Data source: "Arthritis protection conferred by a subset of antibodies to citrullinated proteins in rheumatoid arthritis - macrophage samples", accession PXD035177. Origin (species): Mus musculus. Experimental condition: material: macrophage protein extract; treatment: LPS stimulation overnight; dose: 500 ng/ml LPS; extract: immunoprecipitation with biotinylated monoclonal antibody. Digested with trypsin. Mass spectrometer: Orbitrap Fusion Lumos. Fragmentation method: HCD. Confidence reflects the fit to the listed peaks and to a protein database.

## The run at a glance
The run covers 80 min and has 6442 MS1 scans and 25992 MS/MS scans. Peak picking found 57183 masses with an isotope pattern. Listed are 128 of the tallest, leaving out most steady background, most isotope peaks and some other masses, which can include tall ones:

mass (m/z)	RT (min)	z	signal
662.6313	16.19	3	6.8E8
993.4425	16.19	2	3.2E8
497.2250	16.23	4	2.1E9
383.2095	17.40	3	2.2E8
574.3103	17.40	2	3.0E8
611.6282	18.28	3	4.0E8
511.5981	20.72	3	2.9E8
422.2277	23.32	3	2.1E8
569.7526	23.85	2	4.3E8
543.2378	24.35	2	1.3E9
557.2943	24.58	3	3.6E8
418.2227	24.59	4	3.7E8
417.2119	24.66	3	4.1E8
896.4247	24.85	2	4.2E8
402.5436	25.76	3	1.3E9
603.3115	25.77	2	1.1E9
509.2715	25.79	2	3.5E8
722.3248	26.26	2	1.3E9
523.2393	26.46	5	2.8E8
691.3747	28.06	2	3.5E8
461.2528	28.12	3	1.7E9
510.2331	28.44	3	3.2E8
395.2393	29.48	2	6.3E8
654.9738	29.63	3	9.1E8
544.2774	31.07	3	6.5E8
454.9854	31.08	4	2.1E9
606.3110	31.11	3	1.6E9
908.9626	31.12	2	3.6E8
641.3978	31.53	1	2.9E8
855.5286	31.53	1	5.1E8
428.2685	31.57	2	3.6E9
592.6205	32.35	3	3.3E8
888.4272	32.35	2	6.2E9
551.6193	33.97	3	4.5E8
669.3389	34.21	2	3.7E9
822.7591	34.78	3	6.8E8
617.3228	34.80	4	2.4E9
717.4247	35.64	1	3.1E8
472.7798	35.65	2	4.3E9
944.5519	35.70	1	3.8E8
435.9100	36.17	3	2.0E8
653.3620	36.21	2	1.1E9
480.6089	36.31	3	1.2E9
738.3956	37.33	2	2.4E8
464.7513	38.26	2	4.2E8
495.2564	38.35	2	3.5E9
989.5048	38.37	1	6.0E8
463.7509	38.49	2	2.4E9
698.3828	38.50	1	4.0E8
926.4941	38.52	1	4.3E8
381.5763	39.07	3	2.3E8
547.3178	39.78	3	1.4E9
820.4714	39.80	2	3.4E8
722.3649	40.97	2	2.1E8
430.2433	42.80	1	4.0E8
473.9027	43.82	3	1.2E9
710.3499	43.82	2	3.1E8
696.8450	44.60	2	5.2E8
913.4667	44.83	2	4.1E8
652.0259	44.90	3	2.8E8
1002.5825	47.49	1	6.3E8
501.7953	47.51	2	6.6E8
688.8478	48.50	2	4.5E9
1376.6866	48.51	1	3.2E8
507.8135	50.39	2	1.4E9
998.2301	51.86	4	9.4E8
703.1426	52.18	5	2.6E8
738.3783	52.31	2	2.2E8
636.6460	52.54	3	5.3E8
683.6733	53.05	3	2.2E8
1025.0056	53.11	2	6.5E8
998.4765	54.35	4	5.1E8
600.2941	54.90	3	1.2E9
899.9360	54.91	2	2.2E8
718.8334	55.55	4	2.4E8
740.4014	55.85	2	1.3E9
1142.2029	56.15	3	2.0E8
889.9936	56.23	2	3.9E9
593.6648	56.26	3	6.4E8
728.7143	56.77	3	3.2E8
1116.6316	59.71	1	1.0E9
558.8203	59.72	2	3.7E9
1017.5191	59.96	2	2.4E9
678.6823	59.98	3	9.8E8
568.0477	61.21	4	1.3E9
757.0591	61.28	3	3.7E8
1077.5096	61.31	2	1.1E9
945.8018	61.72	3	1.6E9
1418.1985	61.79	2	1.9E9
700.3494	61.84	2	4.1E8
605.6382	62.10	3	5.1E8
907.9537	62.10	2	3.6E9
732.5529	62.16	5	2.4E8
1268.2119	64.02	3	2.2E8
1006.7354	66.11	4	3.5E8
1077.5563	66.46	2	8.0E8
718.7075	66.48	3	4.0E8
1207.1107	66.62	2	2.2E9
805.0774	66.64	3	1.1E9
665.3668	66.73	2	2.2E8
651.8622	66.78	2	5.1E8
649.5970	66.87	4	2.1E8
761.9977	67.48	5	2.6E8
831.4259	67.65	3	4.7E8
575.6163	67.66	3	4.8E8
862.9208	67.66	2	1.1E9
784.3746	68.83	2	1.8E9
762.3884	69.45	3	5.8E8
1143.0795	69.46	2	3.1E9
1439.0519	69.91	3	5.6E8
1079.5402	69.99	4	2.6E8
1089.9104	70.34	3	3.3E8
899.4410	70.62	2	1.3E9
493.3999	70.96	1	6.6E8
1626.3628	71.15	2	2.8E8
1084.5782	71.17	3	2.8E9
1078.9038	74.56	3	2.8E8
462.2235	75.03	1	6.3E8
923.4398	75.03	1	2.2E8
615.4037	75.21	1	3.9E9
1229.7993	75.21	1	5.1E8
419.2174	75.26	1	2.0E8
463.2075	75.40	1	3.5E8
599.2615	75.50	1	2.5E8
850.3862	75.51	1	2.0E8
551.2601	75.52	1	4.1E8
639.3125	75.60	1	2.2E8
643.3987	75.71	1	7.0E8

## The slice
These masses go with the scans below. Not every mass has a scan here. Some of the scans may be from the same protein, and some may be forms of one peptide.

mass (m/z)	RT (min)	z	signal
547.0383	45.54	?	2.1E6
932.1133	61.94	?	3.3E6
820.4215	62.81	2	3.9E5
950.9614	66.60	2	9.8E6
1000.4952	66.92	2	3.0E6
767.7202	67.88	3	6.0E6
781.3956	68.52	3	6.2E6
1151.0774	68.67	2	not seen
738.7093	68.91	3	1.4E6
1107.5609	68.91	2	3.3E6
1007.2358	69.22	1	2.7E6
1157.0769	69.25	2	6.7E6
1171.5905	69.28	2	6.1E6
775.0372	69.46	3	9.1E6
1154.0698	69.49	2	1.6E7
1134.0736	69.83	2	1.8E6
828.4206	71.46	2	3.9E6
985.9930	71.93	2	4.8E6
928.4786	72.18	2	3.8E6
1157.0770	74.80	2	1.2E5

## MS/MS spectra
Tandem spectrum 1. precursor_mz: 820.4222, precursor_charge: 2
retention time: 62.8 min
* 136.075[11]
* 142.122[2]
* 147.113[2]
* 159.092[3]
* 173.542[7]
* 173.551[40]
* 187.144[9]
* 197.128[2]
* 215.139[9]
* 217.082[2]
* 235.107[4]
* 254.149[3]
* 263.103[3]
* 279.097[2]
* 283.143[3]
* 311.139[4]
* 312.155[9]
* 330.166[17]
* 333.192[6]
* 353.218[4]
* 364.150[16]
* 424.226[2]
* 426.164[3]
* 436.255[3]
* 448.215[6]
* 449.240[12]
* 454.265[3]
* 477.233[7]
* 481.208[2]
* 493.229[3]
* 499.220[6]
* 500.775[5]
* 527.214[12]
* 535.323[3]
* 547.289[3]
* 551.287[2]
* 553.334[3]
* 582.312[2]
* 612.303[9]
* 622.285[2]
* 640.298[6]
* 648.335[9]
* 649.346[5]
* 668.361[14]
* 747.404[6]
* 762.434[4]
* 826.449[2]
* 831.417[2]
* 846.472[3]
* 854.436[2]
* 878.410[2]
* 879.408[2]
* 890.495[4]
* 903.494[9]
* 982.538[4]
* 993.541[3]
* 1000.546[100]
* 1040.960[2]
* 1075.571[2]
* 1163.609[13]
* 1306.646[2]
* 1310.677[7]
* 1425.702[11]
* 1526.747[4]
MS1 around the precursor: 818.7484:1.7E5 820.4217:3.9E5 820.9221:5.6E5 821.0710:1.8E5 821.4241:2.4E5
Fragment assignments: 136.075: imm Y, 147.113: y1, 159.092: imm W, 187.144: a2, 197.128: b2-H2O, 215.139: b2, 217.082: internal-TD, 235.107: internal-DF-CO, 254.149: internal-PGV, 263.103: internal-DF, 283.143: internal-FY-CO, 311.139: internal-FY, 312.155: b3-H2O, 330.166: b3, 333.192: y2, 353.218: internal-PGVV, 364.150: internal-TDF, 426.164: internal-DFY, 448.215: y3, 449.240: a4, 454.265: internal-PGVVT, 477.233: b4, 500.775: y9 2+, 527.214: internal-TDFY, 547.289: y4, 553.334: internal-PGVVTV, 582.312: y10 2+, 612.303: a5, 622.285: b5-H2O, 640.298: b5, 648.335: y5, 747.404: y6, 846.472: y7, 903.494: y8, 982.538: y9-H2O, 1000.546: y9, 1163.609: y10, 1310.677: y11, 1425.702: y12, 1526.747: y13
Match: ITDFYPGVVTVDWK [99%]

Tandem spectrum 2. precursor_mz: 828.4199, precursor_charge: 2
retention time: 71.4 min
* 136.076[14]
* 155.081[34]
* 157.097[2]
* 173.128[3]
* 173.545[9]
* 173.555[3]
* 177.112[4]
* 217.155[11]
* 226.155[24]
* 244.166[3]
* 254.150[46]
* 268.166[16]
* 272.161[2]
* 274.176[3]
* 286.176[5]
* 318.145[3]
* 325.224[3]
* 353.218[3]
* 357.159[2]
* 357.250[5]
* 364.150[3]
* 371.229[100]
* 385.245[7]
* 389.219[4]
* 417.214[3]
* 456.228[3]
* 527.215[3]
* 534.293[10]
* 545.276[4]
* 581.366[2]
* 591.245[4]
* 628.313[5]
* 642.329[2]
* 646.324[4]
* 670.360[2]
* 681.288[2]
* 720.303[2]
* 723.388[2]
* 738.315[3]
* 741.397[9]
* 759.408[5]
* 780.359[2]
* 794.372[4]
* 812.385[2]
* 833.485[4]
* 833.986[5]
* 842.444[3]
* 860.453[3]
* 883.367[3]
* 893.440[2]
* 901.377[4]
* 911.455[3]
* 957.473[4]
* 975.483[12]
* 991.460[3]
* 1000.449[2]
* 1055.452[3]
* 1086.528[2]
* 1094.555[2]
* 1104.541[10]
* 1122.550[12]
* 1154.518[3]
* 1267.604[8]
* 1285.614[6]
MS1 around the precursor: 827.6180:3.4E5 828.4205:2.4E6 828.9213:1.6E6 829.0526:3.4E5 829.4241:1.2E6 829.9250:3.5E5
Fragment assignments: 136.076: imm Y, 155.081: b2-H2O, 157.097: internal-GV, 217.155: y2, 254.150: internal-PGV, 268.166: b3-H2O, 274.176: y3, 286.176: b3, 318.145: internal-YPG, 353.218: y4-H2O, 357.250: a4, 364.150: internal-TDF, 371.229: y4, 385.245: b4, 417.214: internal-YPGV, 527.215: internal-TDFY, 534.293: y5, 545.276: b5, 628.313: b6-H2O, 646.324: b6, 741.397: b7-H2O, 759.408: b7, 842.444: b8-H2O, 860.453: b8, 957.473: b9-H2O, 975.483: b9, 1094.555: a10, 1104.541: b10-H2O, 1122.550: b10, 1267.604: b11-H2O, 1285.614: b11
Match: ATLVC(+57.02)TITDFYPGVV [99%]

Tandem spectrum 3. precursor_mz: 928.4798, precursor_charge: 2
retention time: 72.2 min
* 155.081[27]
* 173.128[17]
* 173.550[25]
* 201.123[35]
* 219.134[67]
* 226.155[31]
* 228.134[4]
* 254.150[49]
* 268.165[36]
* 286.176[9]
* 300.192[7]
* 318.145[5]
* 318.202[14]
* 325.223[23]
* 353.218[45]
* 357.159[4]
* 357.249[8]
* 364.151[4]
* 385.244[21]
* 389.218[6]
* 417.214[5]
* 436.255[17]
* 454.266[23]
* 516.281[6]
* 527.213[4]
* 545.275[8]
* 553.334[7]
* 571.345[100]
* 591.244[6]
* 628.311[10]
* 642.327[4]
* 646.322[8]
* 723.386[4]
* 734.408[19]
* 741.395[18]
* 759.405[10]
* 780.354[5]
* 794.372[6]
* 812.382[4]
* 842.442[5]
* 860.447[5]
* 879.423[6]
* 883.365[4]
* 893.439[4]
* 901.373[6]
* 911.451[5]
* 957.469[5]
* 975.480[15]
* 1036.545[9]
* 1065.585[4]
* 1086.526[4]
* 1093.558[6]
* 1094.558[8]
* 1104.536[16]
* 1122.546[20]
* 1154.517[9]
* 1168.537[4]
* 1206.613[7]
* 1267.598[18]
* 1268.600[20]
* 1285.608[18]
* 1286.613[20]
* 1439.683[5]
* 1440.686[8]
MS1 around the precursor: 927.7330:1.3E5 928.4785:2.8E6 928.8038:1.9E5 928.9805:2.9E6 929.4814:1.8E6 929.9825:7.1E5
Relative to scan 2, the neutral mass is about 200.12 Da heavier. Shared peaks include that scan's b4, b5, b6, b7, b8, b9, b10 and b11. Moved by the same mass: that scan's y4 to 571.345 (y6 here), y5 to 734.408 (y7 here).
Fragment assignments: 155.081: b2-H2O, 201.123: y2-H2O, 219.134: y2, 254.150: internal-PGV, 268.165: b3-H2O, 286.176: b3, 300.192: y3-H2O, 318.145: internal-YPG, 318.202: y3, 353.218: internal-PGVV, 357.249: a4, 364.151: internal-TDF, 385.244: b4, 417.214: internal-YPGV, 454.266: internal-PGVVT, 527.213: internal-TDFY, 545.275: b5, 553.334: y6-H2O, 571.345: y6, 628.311: b6-H2O, 646.322: b6, 734.408: y7, 741.395: b7-H2O, 759.405: b7, 842.442: b8-H2O, 860.447: b8, 957.469: b9-H2O, 975.480: b9, 1094.558: a10, 1104.536: b10-H2O, 1122.546: b10, 1267.598: b11-H2O, 1268.600: b11-H2O iso1, 1285.608: b11, 1286.613: b11 iso1, 1439.683: b13, 1440.686: b13 iso1
Match: ATLVC(+57.02)TITDFYPGVVTV [99%]

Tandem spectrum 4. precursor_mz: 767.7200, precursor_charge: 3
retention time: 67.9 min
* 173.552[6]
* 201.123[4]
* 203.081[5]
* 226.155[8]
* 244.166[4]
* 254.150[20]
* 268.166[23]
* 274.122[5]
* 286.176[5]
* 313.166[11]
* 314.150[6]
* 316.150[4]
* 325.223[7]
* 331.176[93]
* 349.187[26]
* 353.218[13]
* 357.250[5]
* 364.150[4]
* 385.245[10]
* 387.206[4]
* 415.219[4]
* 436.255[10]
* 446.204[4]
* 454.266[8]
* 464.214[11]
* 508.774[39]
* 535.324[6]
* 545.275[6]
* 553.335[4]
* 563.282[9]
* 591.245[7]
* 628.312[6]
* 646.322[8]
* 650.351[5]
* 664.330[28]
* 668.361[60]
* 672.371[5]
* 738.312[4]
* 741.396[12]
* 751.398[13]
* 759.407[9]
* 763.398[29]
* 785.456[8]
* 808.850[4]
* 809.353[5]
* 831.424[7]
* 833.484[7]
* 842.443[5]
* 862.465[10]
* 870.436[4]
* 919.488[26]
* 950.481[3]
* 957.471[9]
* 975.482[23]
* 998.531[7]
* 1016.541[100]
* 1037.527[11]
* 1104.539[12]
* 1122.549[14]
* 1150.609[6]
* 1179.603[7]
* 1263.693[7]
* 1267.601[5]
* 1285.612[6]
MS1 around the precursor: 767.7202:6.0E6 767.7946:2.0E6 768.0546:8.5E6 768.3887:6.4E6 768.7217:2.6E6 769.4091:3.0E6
Relative to scan 3, this peptide measures about 445.19 Da heavier. Recurring here: that scan's b3, b4, b5, b6, b7, b9, b10 and b11. Shifted by that mass: that scan's y2 to 664.330 (y5 here), y3 to 763.398 (y6 here), y6 to 1016.541 (y9 here), y7 to 1179.603 (y10 here).
Fragment assignments: 201.123: internal-VT, 254.150: internal-PGV, 268.166: b3-H2O, 286.176: b3, 316.150: internal-TVD, 331.176: y2-H2O, 349.187: y2, 353.218: internal-PGVV, 357.250: a4, 364.150: internal-TDF, 385.245: b4, 415.219: internal-VTVD, 446.204: y3-H2O, 454.266: internal-PGVVT, 464.214: y3, 508.774: y9 2+, 545.275: b5, 553.335: internal-PGVVTV, 563.282: y4, 628.312: b6-H2O, 646.322: b6, 664.330: y5, 741.396: b7-H2O, 759.407: b7, 763.398: y6, 842.443: b8-H2O, 862.465: y7, 870.436: y15-NH3 2+, 919.488: y8, 957.471: b9-H2O, 975.482: b9, 998.531: y9-H2O, 1016.541: y9, 1104.539: b10-H2O, 1122.549: b10, 1179.603: y10, 1267.601: b11-H2O, 1285.612: b11
Match: ATLVC(+57.02)TITDFYPGVVTVDW(+15.99)K [75%]

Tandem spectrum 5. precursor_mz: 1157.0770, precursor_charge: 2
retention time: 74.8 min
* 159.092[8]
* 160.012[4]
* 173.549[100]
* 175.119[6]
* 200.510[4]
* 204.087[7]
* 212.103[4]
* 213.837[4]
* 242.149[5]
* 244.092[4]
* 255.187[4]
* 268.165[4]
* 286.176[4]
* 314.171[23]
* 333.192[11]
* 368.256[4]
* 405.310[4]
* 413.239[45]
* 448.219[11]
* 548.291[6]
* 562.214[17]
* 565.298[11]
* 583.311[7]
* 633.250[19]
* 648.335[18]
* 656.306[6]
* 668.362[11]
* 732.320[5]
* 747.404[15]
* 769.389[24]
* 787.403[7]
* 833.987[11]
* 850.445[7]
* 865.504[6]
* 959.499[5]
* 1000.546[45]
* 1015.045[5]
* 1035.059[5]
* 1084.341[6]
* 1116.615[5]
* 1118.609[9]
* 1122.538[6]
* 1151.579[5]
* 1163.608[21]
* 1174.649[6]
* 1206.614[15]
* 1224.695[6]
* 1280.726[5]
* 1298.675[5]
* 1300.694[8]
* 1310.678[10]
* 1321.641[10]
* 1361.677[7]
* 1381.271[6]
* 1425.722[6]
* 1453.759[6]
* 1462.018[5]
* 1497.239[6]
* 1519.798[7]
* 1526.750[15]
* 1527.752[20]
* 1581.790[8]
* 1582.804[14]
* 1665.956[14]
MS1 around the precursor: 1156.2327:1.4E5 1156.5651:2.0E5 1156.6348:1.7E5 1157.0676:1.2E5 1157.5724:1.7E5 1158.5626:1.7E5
Compared with scan 1, the neutral mass is about 673.31 Da heavier. The peaks in common include scan 1's y2, y3, y5, y6, y9, y10, y11 and y13.
Fragment assignments: 159.092: imm W, 286.176: a3, 314.171: b3, 333.192: y2, 413.239: b4, 448.219: y3, 648.335: y5, 656.306: b6-H2O, 747.404: y6, 769.389: b7-H2O, 787.403: b7, 1000.546: y9, 1163.608: y10, 1310.678: y11, 1526.750: y13, 1527.752: y13 iso1
Match: (+27.99)-ATLVC(+57.02)TITDFYPGVVTVDWK [80%] / AT(+27.99)LVC(+57.02)TITDFYPGVVTVDWK [5%]
Localization is not certain.

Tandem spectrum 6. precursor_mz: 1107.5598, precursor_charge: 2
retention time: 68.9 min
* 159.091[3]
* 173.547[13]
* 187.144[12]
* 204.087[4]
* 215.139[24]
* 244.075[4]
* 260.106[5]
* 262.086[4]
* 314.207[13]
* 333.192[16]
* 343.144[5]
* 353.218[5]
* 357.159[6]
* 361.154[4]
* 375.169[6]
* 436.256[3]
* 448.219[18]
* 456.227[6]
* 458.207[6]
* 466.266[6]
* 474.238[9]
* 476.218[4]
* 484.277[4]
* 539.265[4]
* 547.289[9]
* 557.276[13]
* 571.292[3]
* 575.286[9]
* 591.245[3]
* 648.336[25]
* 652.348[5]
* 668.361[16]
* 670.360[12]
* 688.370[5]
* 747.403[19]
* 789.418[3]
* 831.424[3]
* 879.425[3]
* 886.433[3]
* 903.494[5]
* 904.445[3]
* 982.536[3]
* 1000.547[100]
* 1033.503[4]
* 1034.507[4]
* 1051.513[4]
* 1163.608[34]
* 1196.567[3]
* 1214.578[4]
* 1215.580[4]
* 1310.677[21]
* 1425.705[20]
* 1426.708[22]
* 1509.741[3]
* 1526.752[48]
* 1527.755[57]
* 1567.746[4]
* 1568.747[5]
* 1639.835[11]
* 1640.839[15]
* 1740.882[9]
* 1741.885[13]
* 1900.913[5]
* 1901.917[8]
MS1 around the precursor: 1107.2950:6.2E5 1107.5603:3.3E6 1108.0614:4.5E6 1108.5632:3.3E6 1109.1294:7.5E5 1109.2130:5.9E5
Compared with scan 1, the neutral mass is about 574.28 Da heavier. Recurring here: scan 1's y5, y6, y8, y9, y10, y11, y12 and y13. Shifted by that mass: scan 1's b2 to 789.418 (b7 here), b3 to 904.445 (b8 here), b4 to 1051.513 (b9 here), b5 to 1214.578 (b10 here).
Fragment assignments: 159.091: imm W, 187.144: a2, 215.139: b2, 244.075: internal-C(+57.02)T-H2O, 260.106: internal-VC(+57.02), 262.086: internal-C(+57.02)T, 314.207: b3, 333.192: y2, 343.144: internal-VC(+57.02)T-H2O, 353.218: internal-PGVV, 357.159: internal-C(+57.02)TI-H2O, 361.154: internal-VC(+57.02)T, 375.169: internal-C(+57.02)TI, 448.219: y3, 456.227: b4-H2O, 474.238: b4, 476.218: internal-C(+57.02)TIT, 547.289: y4, 557.276: b5-H2O, 575.286: b5, 648.336: y5, 670.360: b6-H2O, 688.370: b6, 747.403: y6, 789.418: b7, 886.433: b8-H2O, 903.494: y8, 904.445: b8, 982.536: y9-H2O, 1000.547: y9, 1033.503: b9-H2O, 1034.507: b9-H2O iso1, 1051.513: b9, 1163.608: y10, 1196.567: b10-H2O, 1214.578: b10, 1215.580: b10 iso1, 1310.677: y11, 1425.705: y12, 1426.708: y12 iso1, 1526.752: y13, 1527.755: y13 iso1, 1639.835: y14, 1640.839: y14 iso1, 1740.882: y15, 1741.885: y15 iso1, 1900.913: y16, 1901.917: y16 iso1
Match: TLVC(+57.02)TITDFYPGVVTVDWK [99%]

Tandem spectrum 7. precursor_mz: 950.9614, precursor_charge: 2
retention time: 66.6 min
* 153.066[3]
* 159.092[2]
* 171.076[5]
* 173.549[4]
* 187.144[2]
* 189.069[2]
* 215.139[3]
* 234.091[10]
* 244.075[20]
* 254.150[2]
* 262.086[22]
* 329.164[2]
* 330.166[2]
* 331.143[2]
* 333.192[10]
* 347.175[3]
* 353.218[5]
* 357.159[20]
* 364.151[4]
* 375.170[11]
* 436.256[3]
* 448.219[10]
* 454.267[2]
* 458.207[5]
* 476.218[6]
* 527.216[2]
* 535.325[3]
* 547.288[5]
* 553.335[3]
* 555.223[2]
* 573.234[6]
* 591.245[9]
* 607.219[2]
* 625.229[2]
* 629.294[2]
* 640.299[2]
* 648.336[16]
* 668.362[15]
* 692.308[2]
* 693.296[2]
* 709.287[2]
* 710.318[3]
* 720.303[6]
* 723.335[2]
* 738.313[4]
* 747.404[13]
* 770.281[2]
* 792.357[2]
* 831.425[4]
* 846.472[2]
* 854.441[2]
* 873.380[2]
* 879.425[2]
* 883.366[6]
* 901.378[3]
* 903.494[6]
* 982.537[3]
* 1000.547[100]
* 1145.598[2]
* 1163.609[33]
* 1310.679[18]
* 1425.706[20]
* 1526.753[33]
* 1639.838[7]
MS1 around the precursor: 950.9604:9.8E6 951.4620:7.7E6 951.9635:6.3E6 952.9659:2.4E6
Compared with scan 1, the neutral mass is about 261.08 Da heavier. The peaks in common include scan 1's y6, y7, y8, y9, y10, y11, y12 and y13. Moved by the same mass: scan 1's b2 to 476.218 (b4 here), b3 to 591.245 (b5 here), b4 to 738.313 (b6 here), b5 to 901.378 (b7 here).
Fragment assignments: 159.092: imm W, 187.144: internal-TI-CO, 215.139: internal-TI, 234.091: a2, 244.075: b2-H2O, 254.150: internal-PGV, 262.086: b2, 330.166: internal-ITD, 333.192: y2, 347.175: a3, 353.218: internal-PGVV, 357.159: b3-H2O, 364.151: internal-TDF, 375.170: b3, 448.219: y3, 454.267: internal-PGVVT, 458.207: b4-H2O, 476.218: b4, 527.216: internal-TDFY, 547.288: y4, 553.335: internal-PGVVTV, 573.234: b5-H2O, 591.245: b5, 648.336: y5, 710.318: a6, 720.303: b6-H2O, 738.313: b6, 747.404: y6, 846.472: y7, 873.380: a7, 883.366: b7-H2O, 901.378: b7, 903.494: y8, 982.537: y9-H2O, 1000.547: y9, 1145.598: y10-H2O, 1163.609: y10, 1310.679: y11, 1425.706: y12, 1526.753: y13, 1639.838: y14
Match: C(+57.02)TITDFYPGVVTVDWK [99%]

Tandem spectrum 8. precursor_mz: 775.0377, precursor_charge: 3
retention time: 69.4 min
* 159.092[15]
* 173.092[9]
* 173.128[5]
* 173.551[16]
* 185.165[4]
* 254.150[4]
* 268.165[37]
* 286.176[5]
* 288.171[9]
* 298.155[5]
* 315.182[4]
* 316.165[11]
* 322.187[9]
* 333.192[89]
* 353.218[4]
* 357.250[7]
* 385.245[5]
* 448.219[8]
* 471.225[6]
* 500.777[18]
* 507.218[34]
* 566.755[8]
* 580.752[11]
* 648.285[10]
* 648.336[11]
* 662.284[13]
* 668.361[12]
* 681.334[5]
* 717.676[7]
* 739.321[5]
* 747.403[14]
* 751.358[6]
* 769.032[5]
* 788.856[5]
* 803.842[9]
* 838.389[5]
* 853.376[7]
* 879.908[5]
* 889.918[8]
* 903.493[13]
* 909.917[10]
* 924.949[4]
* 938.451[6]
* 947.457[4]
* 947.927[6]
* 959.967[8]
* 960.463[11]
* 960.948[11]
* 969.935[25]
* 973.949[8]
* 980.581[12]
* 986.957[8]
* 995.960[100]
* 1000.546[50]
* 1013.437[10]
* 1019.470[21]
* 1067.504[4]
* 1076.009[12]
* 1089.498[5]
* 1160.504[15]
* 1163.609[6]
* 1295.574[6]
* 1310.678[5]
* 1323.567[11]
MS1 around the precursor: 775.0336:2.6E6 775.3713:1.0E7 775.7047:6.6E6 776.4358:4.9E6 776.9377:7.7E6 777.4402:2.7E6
Against scan 6, this peptide measures about 108.99 Da heavier. Recurring here: that scan's y2, y3, y5, y6, y8, y9, y10 and y11. Moved by the same mass: scan 6's b8 to 1013.437 (b9 here), b9 to 1160.504 (b10 here), b10 to 1323.567 (b11 here).
Fragment assignments: 159.092: imm W, 173.092: b2, 254.150: internal-PGV, 268.165: b3-H2O, 286.176: b3, 315.182: y2-H2O, 316.165: y2-NH3, 333.192: y2, 353.218: internal-PGVV, 357.250: a4, 385.245: b4, 448.219: y3, 500.777: y9 2+, 648.336: y5, 717.676: y18 3+, 747.403: y6, 751.358: y19 3+, 769.032: prec-H2O 3+, 889.918: y15 2+, 903.493: y8, 969.935: y16 2+, 1000.546: y9, 1013.437: b9, 1019.470: y17 2+, 1067.504: y18-NH3 2+, 1076.009: y18 2+, 1160.504: b10, 1163.609: y10, 1295.574: a11, 1310.678: y11, 1323.567: b11
Match: ATLVC(+57.02)TITDFYPGVVTVDWK and a calcium ion in place of two protons (+37.947 Da), position not fixed by the fragments [90%]

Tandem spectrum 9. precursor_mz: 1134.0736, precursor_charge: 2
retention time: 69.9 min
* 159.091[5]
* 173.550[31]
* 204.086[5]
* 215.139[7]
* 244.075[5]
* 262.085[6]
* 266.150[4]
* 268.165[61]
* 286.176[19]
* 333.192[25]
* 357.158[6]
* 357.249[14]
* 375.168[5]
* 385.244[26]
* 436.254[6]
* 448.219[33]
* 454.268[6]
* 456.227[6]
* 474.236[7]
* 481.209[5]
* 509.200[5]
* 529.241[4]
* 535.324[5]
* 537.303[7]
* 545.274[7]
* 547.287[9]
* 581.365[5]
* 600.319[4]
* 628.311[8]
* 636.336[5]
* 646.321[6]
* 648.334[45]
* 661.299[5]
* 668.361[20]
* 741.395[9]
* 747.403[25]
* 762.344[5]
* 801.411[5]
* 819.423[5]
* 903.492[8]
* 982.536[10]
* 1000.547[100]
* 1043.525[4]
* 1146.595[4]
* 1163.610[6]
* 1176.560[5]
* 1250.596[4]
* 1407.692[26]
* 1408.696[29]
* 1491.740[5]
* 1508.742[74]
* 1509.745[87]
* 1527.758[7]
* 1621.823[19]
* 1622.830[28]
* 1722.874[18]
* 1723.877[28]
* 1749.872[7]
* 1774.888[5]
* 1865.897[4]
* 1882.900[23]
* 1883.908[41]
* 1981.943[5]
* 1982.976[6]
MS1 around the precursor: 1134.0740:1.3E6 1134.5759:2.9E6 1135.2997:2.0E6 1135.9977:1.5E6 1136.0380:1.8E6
Relative to scan 6, this peptide measures about 53.03 Da heavier. Recurring here: that scan's y2, y3, y4, y5, y6, y8, y9 and y10.
Fragment assignments: 159.091: imm W, 215.139: internal-TL, 244.075: internal-C(+57.02)T-H2O, 262.085: internal-C(+57.02)T, 268.165: b3-H2O, 286.176: b3, 333.192: y2, 357.158: internal-C(+57.02)TI-H2O, 357.249: a4, 375.168: internal-C(+57.02)TI, 385.244: b4, 448.219: y3, 454.268: internal-PGVVT, 474.236: internal-TLVC(+57.02), 509.200: internal-TD(-18.01)FY, 545.274: b5, 547.287: y4, 628.311: b6-H2O, 646.321: b6, 648.334: y5, 741.395: b7-H2O, 747.403: y6, 903.492: y8, 982.536: y9-H2O, 1000.547: y9, 1163.610: y10, 1407.692: y12, 1408.696: y12 iso1, 1508.742: y13, 1509.745: y13 iso1, 1621.823: y14, 1622.830: y14 iso1, 1722.874: y15, 1723.877: y15 iso1, 1882.900: y16, 1883.908: y16 iso1
Match: ATLVC(+57.02)TITD(-18.01)FYPGVVTVDWK [85%]

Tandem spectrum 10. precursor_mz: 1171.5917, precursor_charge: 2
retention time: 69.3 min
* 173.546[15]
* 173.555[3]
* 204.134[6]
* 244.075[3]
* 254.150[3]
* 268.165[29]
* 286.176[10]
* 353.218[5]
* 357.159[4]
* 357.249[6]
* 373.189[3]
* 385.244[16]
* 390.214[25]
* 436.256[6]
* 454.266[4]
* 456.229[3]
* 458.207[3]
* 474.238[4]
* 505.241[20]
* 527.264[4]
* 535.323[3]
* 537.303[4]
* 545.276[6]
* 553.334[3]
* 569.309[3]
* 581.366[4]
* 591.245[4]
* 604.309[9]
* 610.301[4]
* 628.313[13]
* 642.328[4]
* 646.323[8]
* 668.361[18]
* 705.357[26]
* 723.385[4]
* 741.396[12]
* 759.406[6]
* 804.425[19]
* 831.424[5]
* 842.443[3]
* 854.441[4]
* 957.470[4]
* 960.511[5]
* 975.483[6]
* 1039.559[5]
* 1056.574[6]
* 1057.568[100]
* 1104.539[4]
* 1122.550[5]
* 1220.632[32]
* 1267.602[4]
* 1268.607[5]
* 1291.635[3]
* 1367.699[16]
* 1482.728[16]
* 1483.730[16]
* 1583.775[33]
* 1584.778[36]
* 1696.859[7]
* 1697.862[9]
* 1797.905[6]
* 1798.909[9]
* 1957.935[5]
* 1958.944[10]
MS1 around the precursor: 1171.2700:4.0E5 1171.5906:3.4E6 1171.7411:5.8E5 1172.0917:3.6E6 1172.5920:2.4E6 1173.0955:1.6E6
Fragment assignments: nothing assigned
Match: unknown

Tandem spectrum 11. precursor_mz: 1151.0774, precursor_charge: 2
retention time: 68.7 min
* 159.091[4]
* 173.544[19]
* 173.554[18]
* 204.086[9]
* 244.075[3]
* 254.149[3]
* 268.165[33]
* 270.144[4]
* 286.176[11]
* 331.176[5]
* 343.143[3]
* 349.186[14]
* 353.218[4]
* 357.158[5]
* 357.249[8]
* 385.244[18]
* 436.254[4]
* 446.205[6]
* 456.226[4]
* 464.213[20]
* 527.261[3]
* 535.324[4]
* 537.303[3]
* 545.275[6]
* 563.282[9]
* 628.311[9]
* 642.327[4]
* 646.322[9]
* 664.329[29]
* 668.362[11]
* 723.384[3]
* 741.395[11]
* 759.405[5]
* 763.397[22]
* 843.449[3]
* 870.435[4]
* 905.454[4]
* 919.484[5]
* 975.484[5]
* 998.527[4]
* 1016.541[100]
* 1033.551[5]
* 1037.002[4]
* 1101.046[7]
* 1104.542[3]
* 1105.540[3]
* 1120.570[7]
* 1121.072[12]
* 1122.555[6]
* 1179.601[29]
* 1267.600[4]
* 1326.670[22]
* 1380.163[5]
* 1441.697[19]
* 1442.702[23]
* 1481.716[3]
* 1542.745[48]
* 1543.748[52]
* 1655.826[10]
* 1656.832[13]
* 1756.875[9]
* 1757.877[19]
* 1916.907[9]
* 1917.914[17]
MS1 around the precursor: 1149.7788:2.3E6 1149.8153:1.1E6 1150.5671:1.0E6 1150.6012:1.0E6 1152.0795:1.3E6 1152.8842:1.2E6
Against scan 9, the neutral mass is about 34.01 Da heavier. Recurring here: scan 9's b3, b4, b5 and b6. Moved by the same mass: that scan's y12 to 1441.697, y13 to 1542.745, y14 to 1655.826, y15 to 1756.875, y16 to 1916.907.
Fragment assignments: 159.091: imm W, 254.149: internal-PGV, 268.165: b3-H2O, 286.176: b3, 331.176: y2-H2O, 349.186: y2, 353.218: internal-PGVV, 357.249: a4, 385.244: b4, 446.205: y3-H2O, 464.213: y3, 527.261: b5-H2O, 545.275: b5, 563.282: y4, 628.311: b6-H2O, 646.322: b6, 664.329: y5, 741.395: b7-H2O, 759.405: b7, 763.397: y6, 870.435: y15-NH3 2+, 919.484: y8, 975.484: b9, 998.527: y9-H2O, 1016.541: y9, 1104.542: b10-H2O, 1105.540: b10-H2O iso1, 1122.555: b10, 1179.601: y10, 1267.600: b11-H2O, 1326.670: y11, 1441.697: y12, 1442.702: y12 iso1, 1542.745: y13, 1543.748: y13 iso1, 1655.826: y14, 1656.832: y14 iso1, 1756.875: y15, 1916.907: y16, 1917.914: y16 iso1
Match: ATLVC(+57.02)TITDFYPGVVTVDW(+15.99)K [75%]

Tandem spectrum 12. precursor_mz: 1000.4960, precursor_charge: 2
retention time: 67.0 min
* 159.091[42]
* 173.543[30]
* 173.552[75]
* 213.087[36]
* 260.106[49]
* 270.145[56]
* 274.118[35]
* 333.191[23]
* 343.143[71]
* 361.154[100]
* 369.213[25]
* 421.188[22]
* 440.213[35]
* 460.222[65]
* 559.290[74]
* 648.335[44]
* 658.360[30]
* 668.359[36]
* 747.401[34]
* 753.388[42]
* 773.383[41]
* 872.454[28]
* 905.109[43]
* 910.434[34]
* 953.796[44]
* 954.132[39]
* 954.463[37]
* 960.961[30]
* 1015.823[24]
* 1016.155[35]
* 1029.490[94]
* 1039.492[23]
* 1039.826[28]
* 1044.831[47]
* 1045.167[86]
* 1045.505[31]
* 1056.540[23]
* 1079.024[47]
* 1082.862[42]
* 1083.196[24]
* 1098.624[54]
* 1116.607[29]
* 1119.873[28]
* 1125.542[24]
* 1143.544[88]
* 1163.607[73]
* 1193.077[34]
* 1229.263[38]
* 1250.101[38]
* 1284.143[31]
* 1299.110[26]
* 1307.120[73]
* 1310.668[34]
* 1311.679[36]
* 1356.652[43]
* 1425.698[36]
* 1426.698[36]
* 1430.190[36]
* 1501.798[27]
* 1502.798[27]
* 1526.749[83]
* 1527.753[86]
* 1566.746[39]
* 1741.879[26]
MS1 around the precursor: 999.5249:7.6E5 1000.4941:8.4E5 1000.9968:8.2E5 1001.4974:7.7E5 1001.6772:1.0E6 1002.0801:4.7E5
Relative to scan 7, the neutral mass is about 99.07 Da heavier. The peaks in common include scan 7's y2, y5, y6, y10, y11, y12 and y13. Shifted by that mass: scan 7's b2 to 361.154 (b3 here).
Fragment assignments: 159.091: imm W, 260.106: b2, 333.191: y2, 343.143: b3-H2O, 361.154: b3, 648.335: y5, 747.401: y6, 1163.607: y10, 1310.668: y11, 1311.679: y11 iso1, 1425.698: y12, 1426.698: y12 iso1, 1526.749: y13, 1527.753: y13 iso1
Match: VC(+57.02)TITDFYPGVVTVDWK [99%]

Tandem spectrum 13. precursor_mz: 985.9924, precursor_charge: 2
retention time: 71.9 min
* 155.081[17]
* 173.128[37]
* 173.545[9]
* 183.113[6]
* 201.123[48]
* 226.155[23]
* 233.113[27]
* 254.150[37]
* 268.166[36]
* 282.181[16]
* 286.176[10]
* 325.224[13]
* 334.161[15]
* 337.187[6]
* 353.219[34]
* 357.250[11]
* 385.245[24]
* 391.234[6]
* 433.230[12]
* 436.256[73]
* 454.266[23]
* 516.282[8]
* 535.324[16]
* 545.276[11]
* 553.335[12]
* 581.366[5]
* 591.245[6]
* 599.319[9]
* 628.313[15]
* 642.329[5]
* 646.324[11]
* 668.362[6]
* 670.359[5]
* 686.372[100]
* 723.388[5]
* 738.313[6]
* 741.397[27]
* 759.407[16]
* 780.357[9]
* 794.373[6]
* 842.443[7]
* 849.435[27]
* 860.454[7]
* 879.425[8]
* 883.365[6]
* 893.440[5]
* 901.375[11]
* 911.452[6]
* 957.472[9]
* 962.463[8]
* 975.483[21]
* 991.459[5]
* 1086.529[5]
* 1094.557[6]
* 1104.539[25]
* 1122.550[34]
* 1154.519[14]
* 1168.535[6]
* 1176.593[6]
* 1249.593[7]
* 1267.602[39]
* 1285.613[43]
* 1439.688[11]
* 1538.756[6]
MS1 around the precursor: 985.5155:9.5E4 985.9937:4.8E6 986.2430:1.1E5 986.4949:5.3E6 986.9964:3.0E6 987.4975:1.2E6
Against scan 3, this peptide measures about 115.03 Da heavier. Shared peaks include scan 3's b5, b6, b7, b8, b9, b10, b11 and b13. Shifted by that mass: that scan's y2 to 334.161 (y3 here), y3 to 433.230 (y4 here), y6 to 686.372 (y7 here), y7 to 849.435 (y8 here).
Fragment assignments: 155.081: b2-H2O, 173.128: internal-VT-CO, 183.113: internal-VT-H2O, 201.123: internal-VT, 233.113: y2, 254.150: internal-PGV, 268.166: b3-H2O, 286.176: b3, 334.161: y3, 353.219: internal-PGVV, 357.250: a4, 385.245: b4, 433.230: y4, 454.266: internal-PGVVT, 545.276: b5, 553.335: internal-PGVVTV, 628.313: b6-H2O, 646.324: b6, 668.362: y7-H2O, 686.372: y7, 741.397: b7-H2O, 759.407: b7, 842.443: b8-H2O, 849.435: y8, 860.454: b8, 957.472: b9-H2O, 975.483: b9, 1094.557: a10, 1104.539: b10-H2O, 1122.550: b10, 1267.602: b11-H2O, 1285.613: b11, 1439.688: b13, 1538.756: b14
Match: ATLVC(+57.02)TITDFYPGVVTVD [99%]

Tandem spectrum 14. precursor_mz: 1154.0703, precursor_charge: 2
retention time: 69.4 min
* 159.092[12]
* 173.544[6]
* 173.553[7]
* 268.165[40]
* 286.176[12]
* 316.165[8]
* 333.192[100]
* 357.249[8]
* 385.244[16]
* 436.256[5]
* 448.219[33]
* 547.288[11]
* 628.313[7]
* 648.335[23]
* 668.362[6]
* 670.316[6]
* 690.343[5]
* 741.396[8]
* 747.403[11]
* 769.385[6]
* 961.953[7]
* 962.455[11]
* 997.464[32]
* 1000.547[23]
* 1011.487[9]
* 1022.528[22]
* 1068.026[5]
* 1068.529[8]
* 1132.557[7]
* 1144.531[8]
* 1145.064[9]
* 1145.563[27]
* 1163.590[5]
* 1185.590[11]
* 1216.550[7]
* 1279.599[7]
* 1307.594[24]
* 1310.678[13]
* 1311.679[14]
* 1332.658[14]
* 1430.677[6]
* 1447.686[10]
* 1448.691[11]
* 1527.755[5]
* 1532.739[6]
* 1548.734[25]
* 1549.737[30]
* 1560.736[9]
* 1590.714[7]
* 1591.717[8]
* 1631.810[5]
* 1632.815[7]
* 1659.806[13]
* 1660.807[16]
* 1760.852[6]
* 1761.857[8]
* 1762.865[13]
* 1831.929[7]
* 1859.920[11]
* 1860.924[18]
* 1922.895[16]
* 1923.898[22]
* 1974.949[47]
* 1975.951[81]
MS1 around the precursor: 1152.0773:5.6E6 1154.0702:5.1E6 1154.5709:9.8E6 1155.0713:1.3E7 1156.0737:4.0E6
Relative to scan 8, the neutral mass is about 15.97 Da lighter. The peaks in common include scan 8's b3, b4, y2, y3, y5, y6, y9 and y11. Moved by the same mass, divided by the ion's charge: that scan's b9 to 997.464, b10 to 1144.531, b11 to 1307.594, y16 2+ to 961.953, y17 2+ to 1011.487.
Fragment assignments: 159.092: imm W, 268.165: b3-H2O, 286.176: b3, 316.165: y2-NH3, 333.192: y2, 357.249: a4, 385.244: b4, 448.219: y3, 547.288: y4, 628.313: b6-H2O, 648.335: y5, 741.396: b7-H2O, 747.403: y6, 961.953: y16 2+, 962.455: y16 2+ iso1, 997.464: b9, 1000.547: y9, 1011.487: y17 2+, 1068.026: y18 2+, 1068.529: y18 2+ iso1, 1144.531: b10, 1145.064: prec-H2O 2+, 1145.563: prec-NH3 2+, 1279.599: a11, 1307.594: b11, 1310.678: y11, 1311.679: y11 iso1, 1447.686: y12, 1448.691: y12 iso1, 1532.739: a14, 1548.734: y13, 1549.737: y13 iso1, 1560.736: b14, 1631.810: a15, 1632.815: a15 iso1, 1659.806: b15, 1660.807: b15 iso1, 1760.852: b16, 1761.857: b16 iso1, 1762.865: y15, 1831.929: a17, 1859.920: b17, 1860.924: b17 iso1, 1922.895: y16, 1923.898: y16 iso1, 1974.949: b18, 1975.951: b18 iso1
Match: ATLVC(+57.02)TITDFYPGVVTVDWK with a sodium ion in place of a proton (+21.982 Da) (unlocalised) [90%]

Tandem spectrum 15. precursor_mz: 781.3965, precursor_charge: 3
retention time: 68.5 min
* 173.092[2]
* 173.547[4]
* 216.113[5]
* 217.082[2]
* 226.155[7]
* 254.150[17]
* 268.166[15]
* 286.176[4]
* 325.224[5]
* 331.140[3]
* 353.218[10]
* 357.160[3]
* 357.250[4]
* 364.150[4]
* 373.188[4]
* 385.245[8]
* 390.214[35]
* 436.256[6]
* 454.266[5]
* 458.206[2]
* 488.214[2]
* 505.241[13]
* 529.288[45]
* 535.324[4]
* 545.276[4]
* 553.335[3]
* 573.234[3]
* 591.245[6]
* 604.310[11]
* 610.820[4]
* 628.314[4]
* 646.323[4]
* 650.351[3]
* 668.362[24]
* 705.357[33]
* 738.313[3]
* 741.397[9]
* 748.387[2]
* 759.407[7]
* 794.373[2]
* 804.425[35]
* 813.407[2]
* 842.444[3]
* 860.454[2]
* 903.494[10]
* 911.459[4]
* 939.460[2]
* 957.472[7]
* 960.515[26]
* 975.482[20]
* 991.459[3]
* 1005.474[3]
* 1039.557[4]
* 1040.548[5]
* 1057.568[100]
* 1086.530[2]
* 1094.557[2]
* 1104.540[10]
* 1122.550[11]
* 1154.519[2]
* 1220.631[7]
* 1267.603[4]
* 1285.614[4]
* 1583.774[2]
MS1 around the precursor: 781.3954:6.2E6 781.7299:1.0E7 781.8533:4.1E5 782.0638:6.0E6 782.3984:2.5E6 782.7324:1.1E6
Compared with scan 8, the neutral mass is about 19.08 Da heavier. Shared peaks include that scan's b2, b3 and b4.
Fragment assignments: 173.092: b2, 217.082: internal-TD, 254.150: internal-PGV, 268.166: b3-H2O, 286.176: b3, 353.218: internal-PGVV, 357.250: a4, 364.150: internal-TDF, 373.188: y2-NH3, 385.245: b4, 390.214: y2, 454.266: internal-PGVVT, 488.214: y3-NH3, 505.241: y3, 529.288: y9 2+, 545.276: b5, 553.335: internal-PGVVTV, 604.310: y4, 610.820: y10 2+, 628.314: b6-H2O, 646.323: b6, 705.357: y5, 741.397: b7-H2O, 759.407: b7, 804.425: y6, 842.444: b8-H2O, 860.454: b8, 903.494: y7, 957.472: b9-H2O, 960.515: y8, 975.482: b9, 1039.557: y9-H2O, 1040.548: y9-NH3, 1057.568: y9, 1094.557: a10, 1104.540: b10-H2O, 1122.550: b10, 1220.631: y10, 1267.603: b11-H2O, 1285.614: b11, 1583.774: y13
Match: ATLVC(+57.02)TITDFYPGVVTVDWK(+57.02) [70%]

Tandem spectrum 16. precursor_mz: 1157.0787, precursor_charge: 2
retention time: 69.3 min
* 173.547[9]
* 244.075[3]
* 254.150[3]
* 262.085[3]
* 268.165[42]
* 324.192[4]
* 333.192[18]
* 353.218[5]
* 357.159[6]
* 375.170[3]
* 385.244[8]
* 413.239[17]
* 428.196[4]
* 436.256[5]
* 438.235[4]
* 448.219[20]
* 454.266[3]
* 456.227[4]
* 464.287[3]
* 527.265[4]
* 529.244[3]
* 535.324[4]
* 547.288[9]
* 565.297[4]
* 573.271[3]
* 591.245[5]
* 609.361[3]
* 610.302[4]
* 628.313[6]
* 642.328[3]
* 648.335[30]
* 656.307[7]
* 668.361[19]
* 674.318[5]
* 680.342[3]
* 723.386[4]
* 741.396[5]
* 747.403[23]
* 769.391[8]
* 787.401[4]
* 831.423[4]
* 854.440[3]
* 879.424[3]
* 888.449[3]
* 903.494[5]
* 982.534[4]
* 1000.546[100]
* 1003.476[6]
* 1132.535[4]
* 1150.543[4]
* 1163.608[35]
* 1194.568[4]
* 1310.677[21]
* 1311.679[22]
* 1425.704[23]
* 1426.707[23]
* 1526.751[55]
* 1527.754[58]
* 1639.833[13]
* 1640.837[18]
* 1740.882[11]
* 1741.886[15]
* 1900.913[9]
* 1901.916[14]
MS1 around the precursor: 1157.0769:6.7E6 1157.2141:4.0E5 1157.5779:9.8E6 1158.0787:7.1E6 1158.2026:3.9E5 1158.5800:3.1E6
Fragment assignments: nothing assigned
Match: not identified

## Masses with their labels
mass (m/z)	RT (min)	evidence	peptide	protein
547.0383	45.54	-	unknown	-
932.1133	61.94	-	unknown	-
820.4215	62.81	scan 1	ITDFYPGVVTVDWK	Ig lambda-1 chain C region (P01843)
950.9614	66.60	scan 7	C(+57.02)TITDFYPGVVTVDWK	Ig lambda-1 chain C region (P01843)
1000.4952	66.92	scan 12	VC(+57.02)TITDFYPGVVTVDWK	Ig lambda-1 chain C region (P01843)
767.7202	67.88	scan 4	ATLVC(+57.02)TITDFYPGVVTVDW(+15.99)K (uncertain)	Ig lambda-1 chain C region (P01843), if the peptide is right
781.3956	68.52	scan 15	ATLVC(+57.02)TITDFYPGVVTVDWK(+57.02) (uncertain)	Ig lambda-1 chain C region (P01843), if the peptide is right
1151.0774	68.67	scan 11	ATLVC(+57.02)TITDFYPGVVTVDW(+15.99)K (uncertain)	Ig lambda-1 chain C region (P01843), if the peptide is right
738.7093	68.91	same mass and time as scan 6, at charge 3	TLVC(+57.02)TITDFYPGVVTVDWK	Ig lambda-1 chain C region (P01843)
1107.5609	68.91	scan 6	TLVC(+57.02)TITDFYPGVVTVDWK	Ig lambda-1 chain C region (P01843)
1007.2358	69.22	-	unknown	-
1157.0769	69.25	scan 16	unknown	-
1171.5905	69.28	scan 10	unknown	-
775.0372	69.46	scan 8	ATLVC(+57.02)TITDFYPGVVTVDWK with a calcium ion in place of two protons (+37.947 Da); the site is not settled	Ig lambda-1 chain C region (P01843)
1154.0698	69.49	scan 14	ATLVC(+57.02)TITDFYPGVVTVDWK + a sodium ion in place of a proton (+21.982 Da) (site open)	Ig lambda-1 chain C region (P01843)
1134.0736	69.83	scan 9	ATLVC(+57.02)TITD(-18.01)FYPGVVTVDWK	Ig lambda-1 chain C region (P01843)
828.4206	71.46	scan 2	ATLVC(+57.02)TITDFYPGVV	Ig lambda-1 chain C region (P01843)
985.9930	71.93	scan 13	ATLVC(+57.02)TITDFYPGVVTVD	Ig lambda-1 chain C region (P01843)
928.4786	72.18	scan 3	ATLVC(+57.02)TITDFYPGVVTV	Ig lambda-1 chain C region (P01843)
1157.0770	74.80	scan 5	(+27.99)-ATLVC(+57.02)TITDFYPGVVTVDWK (site uncertain)	Ig lambda-1 chain C region (P01843)

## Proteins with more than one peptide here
- Scans 1, 2, 3, 5, 6, 7, 8, 9, 12, 13 and 14: 8 peptides of Ig lambda-1 chain C region (P01843). These scans cover residues 23-42 of its 105 residues. Scans 4, 11 and 15 may belong here too.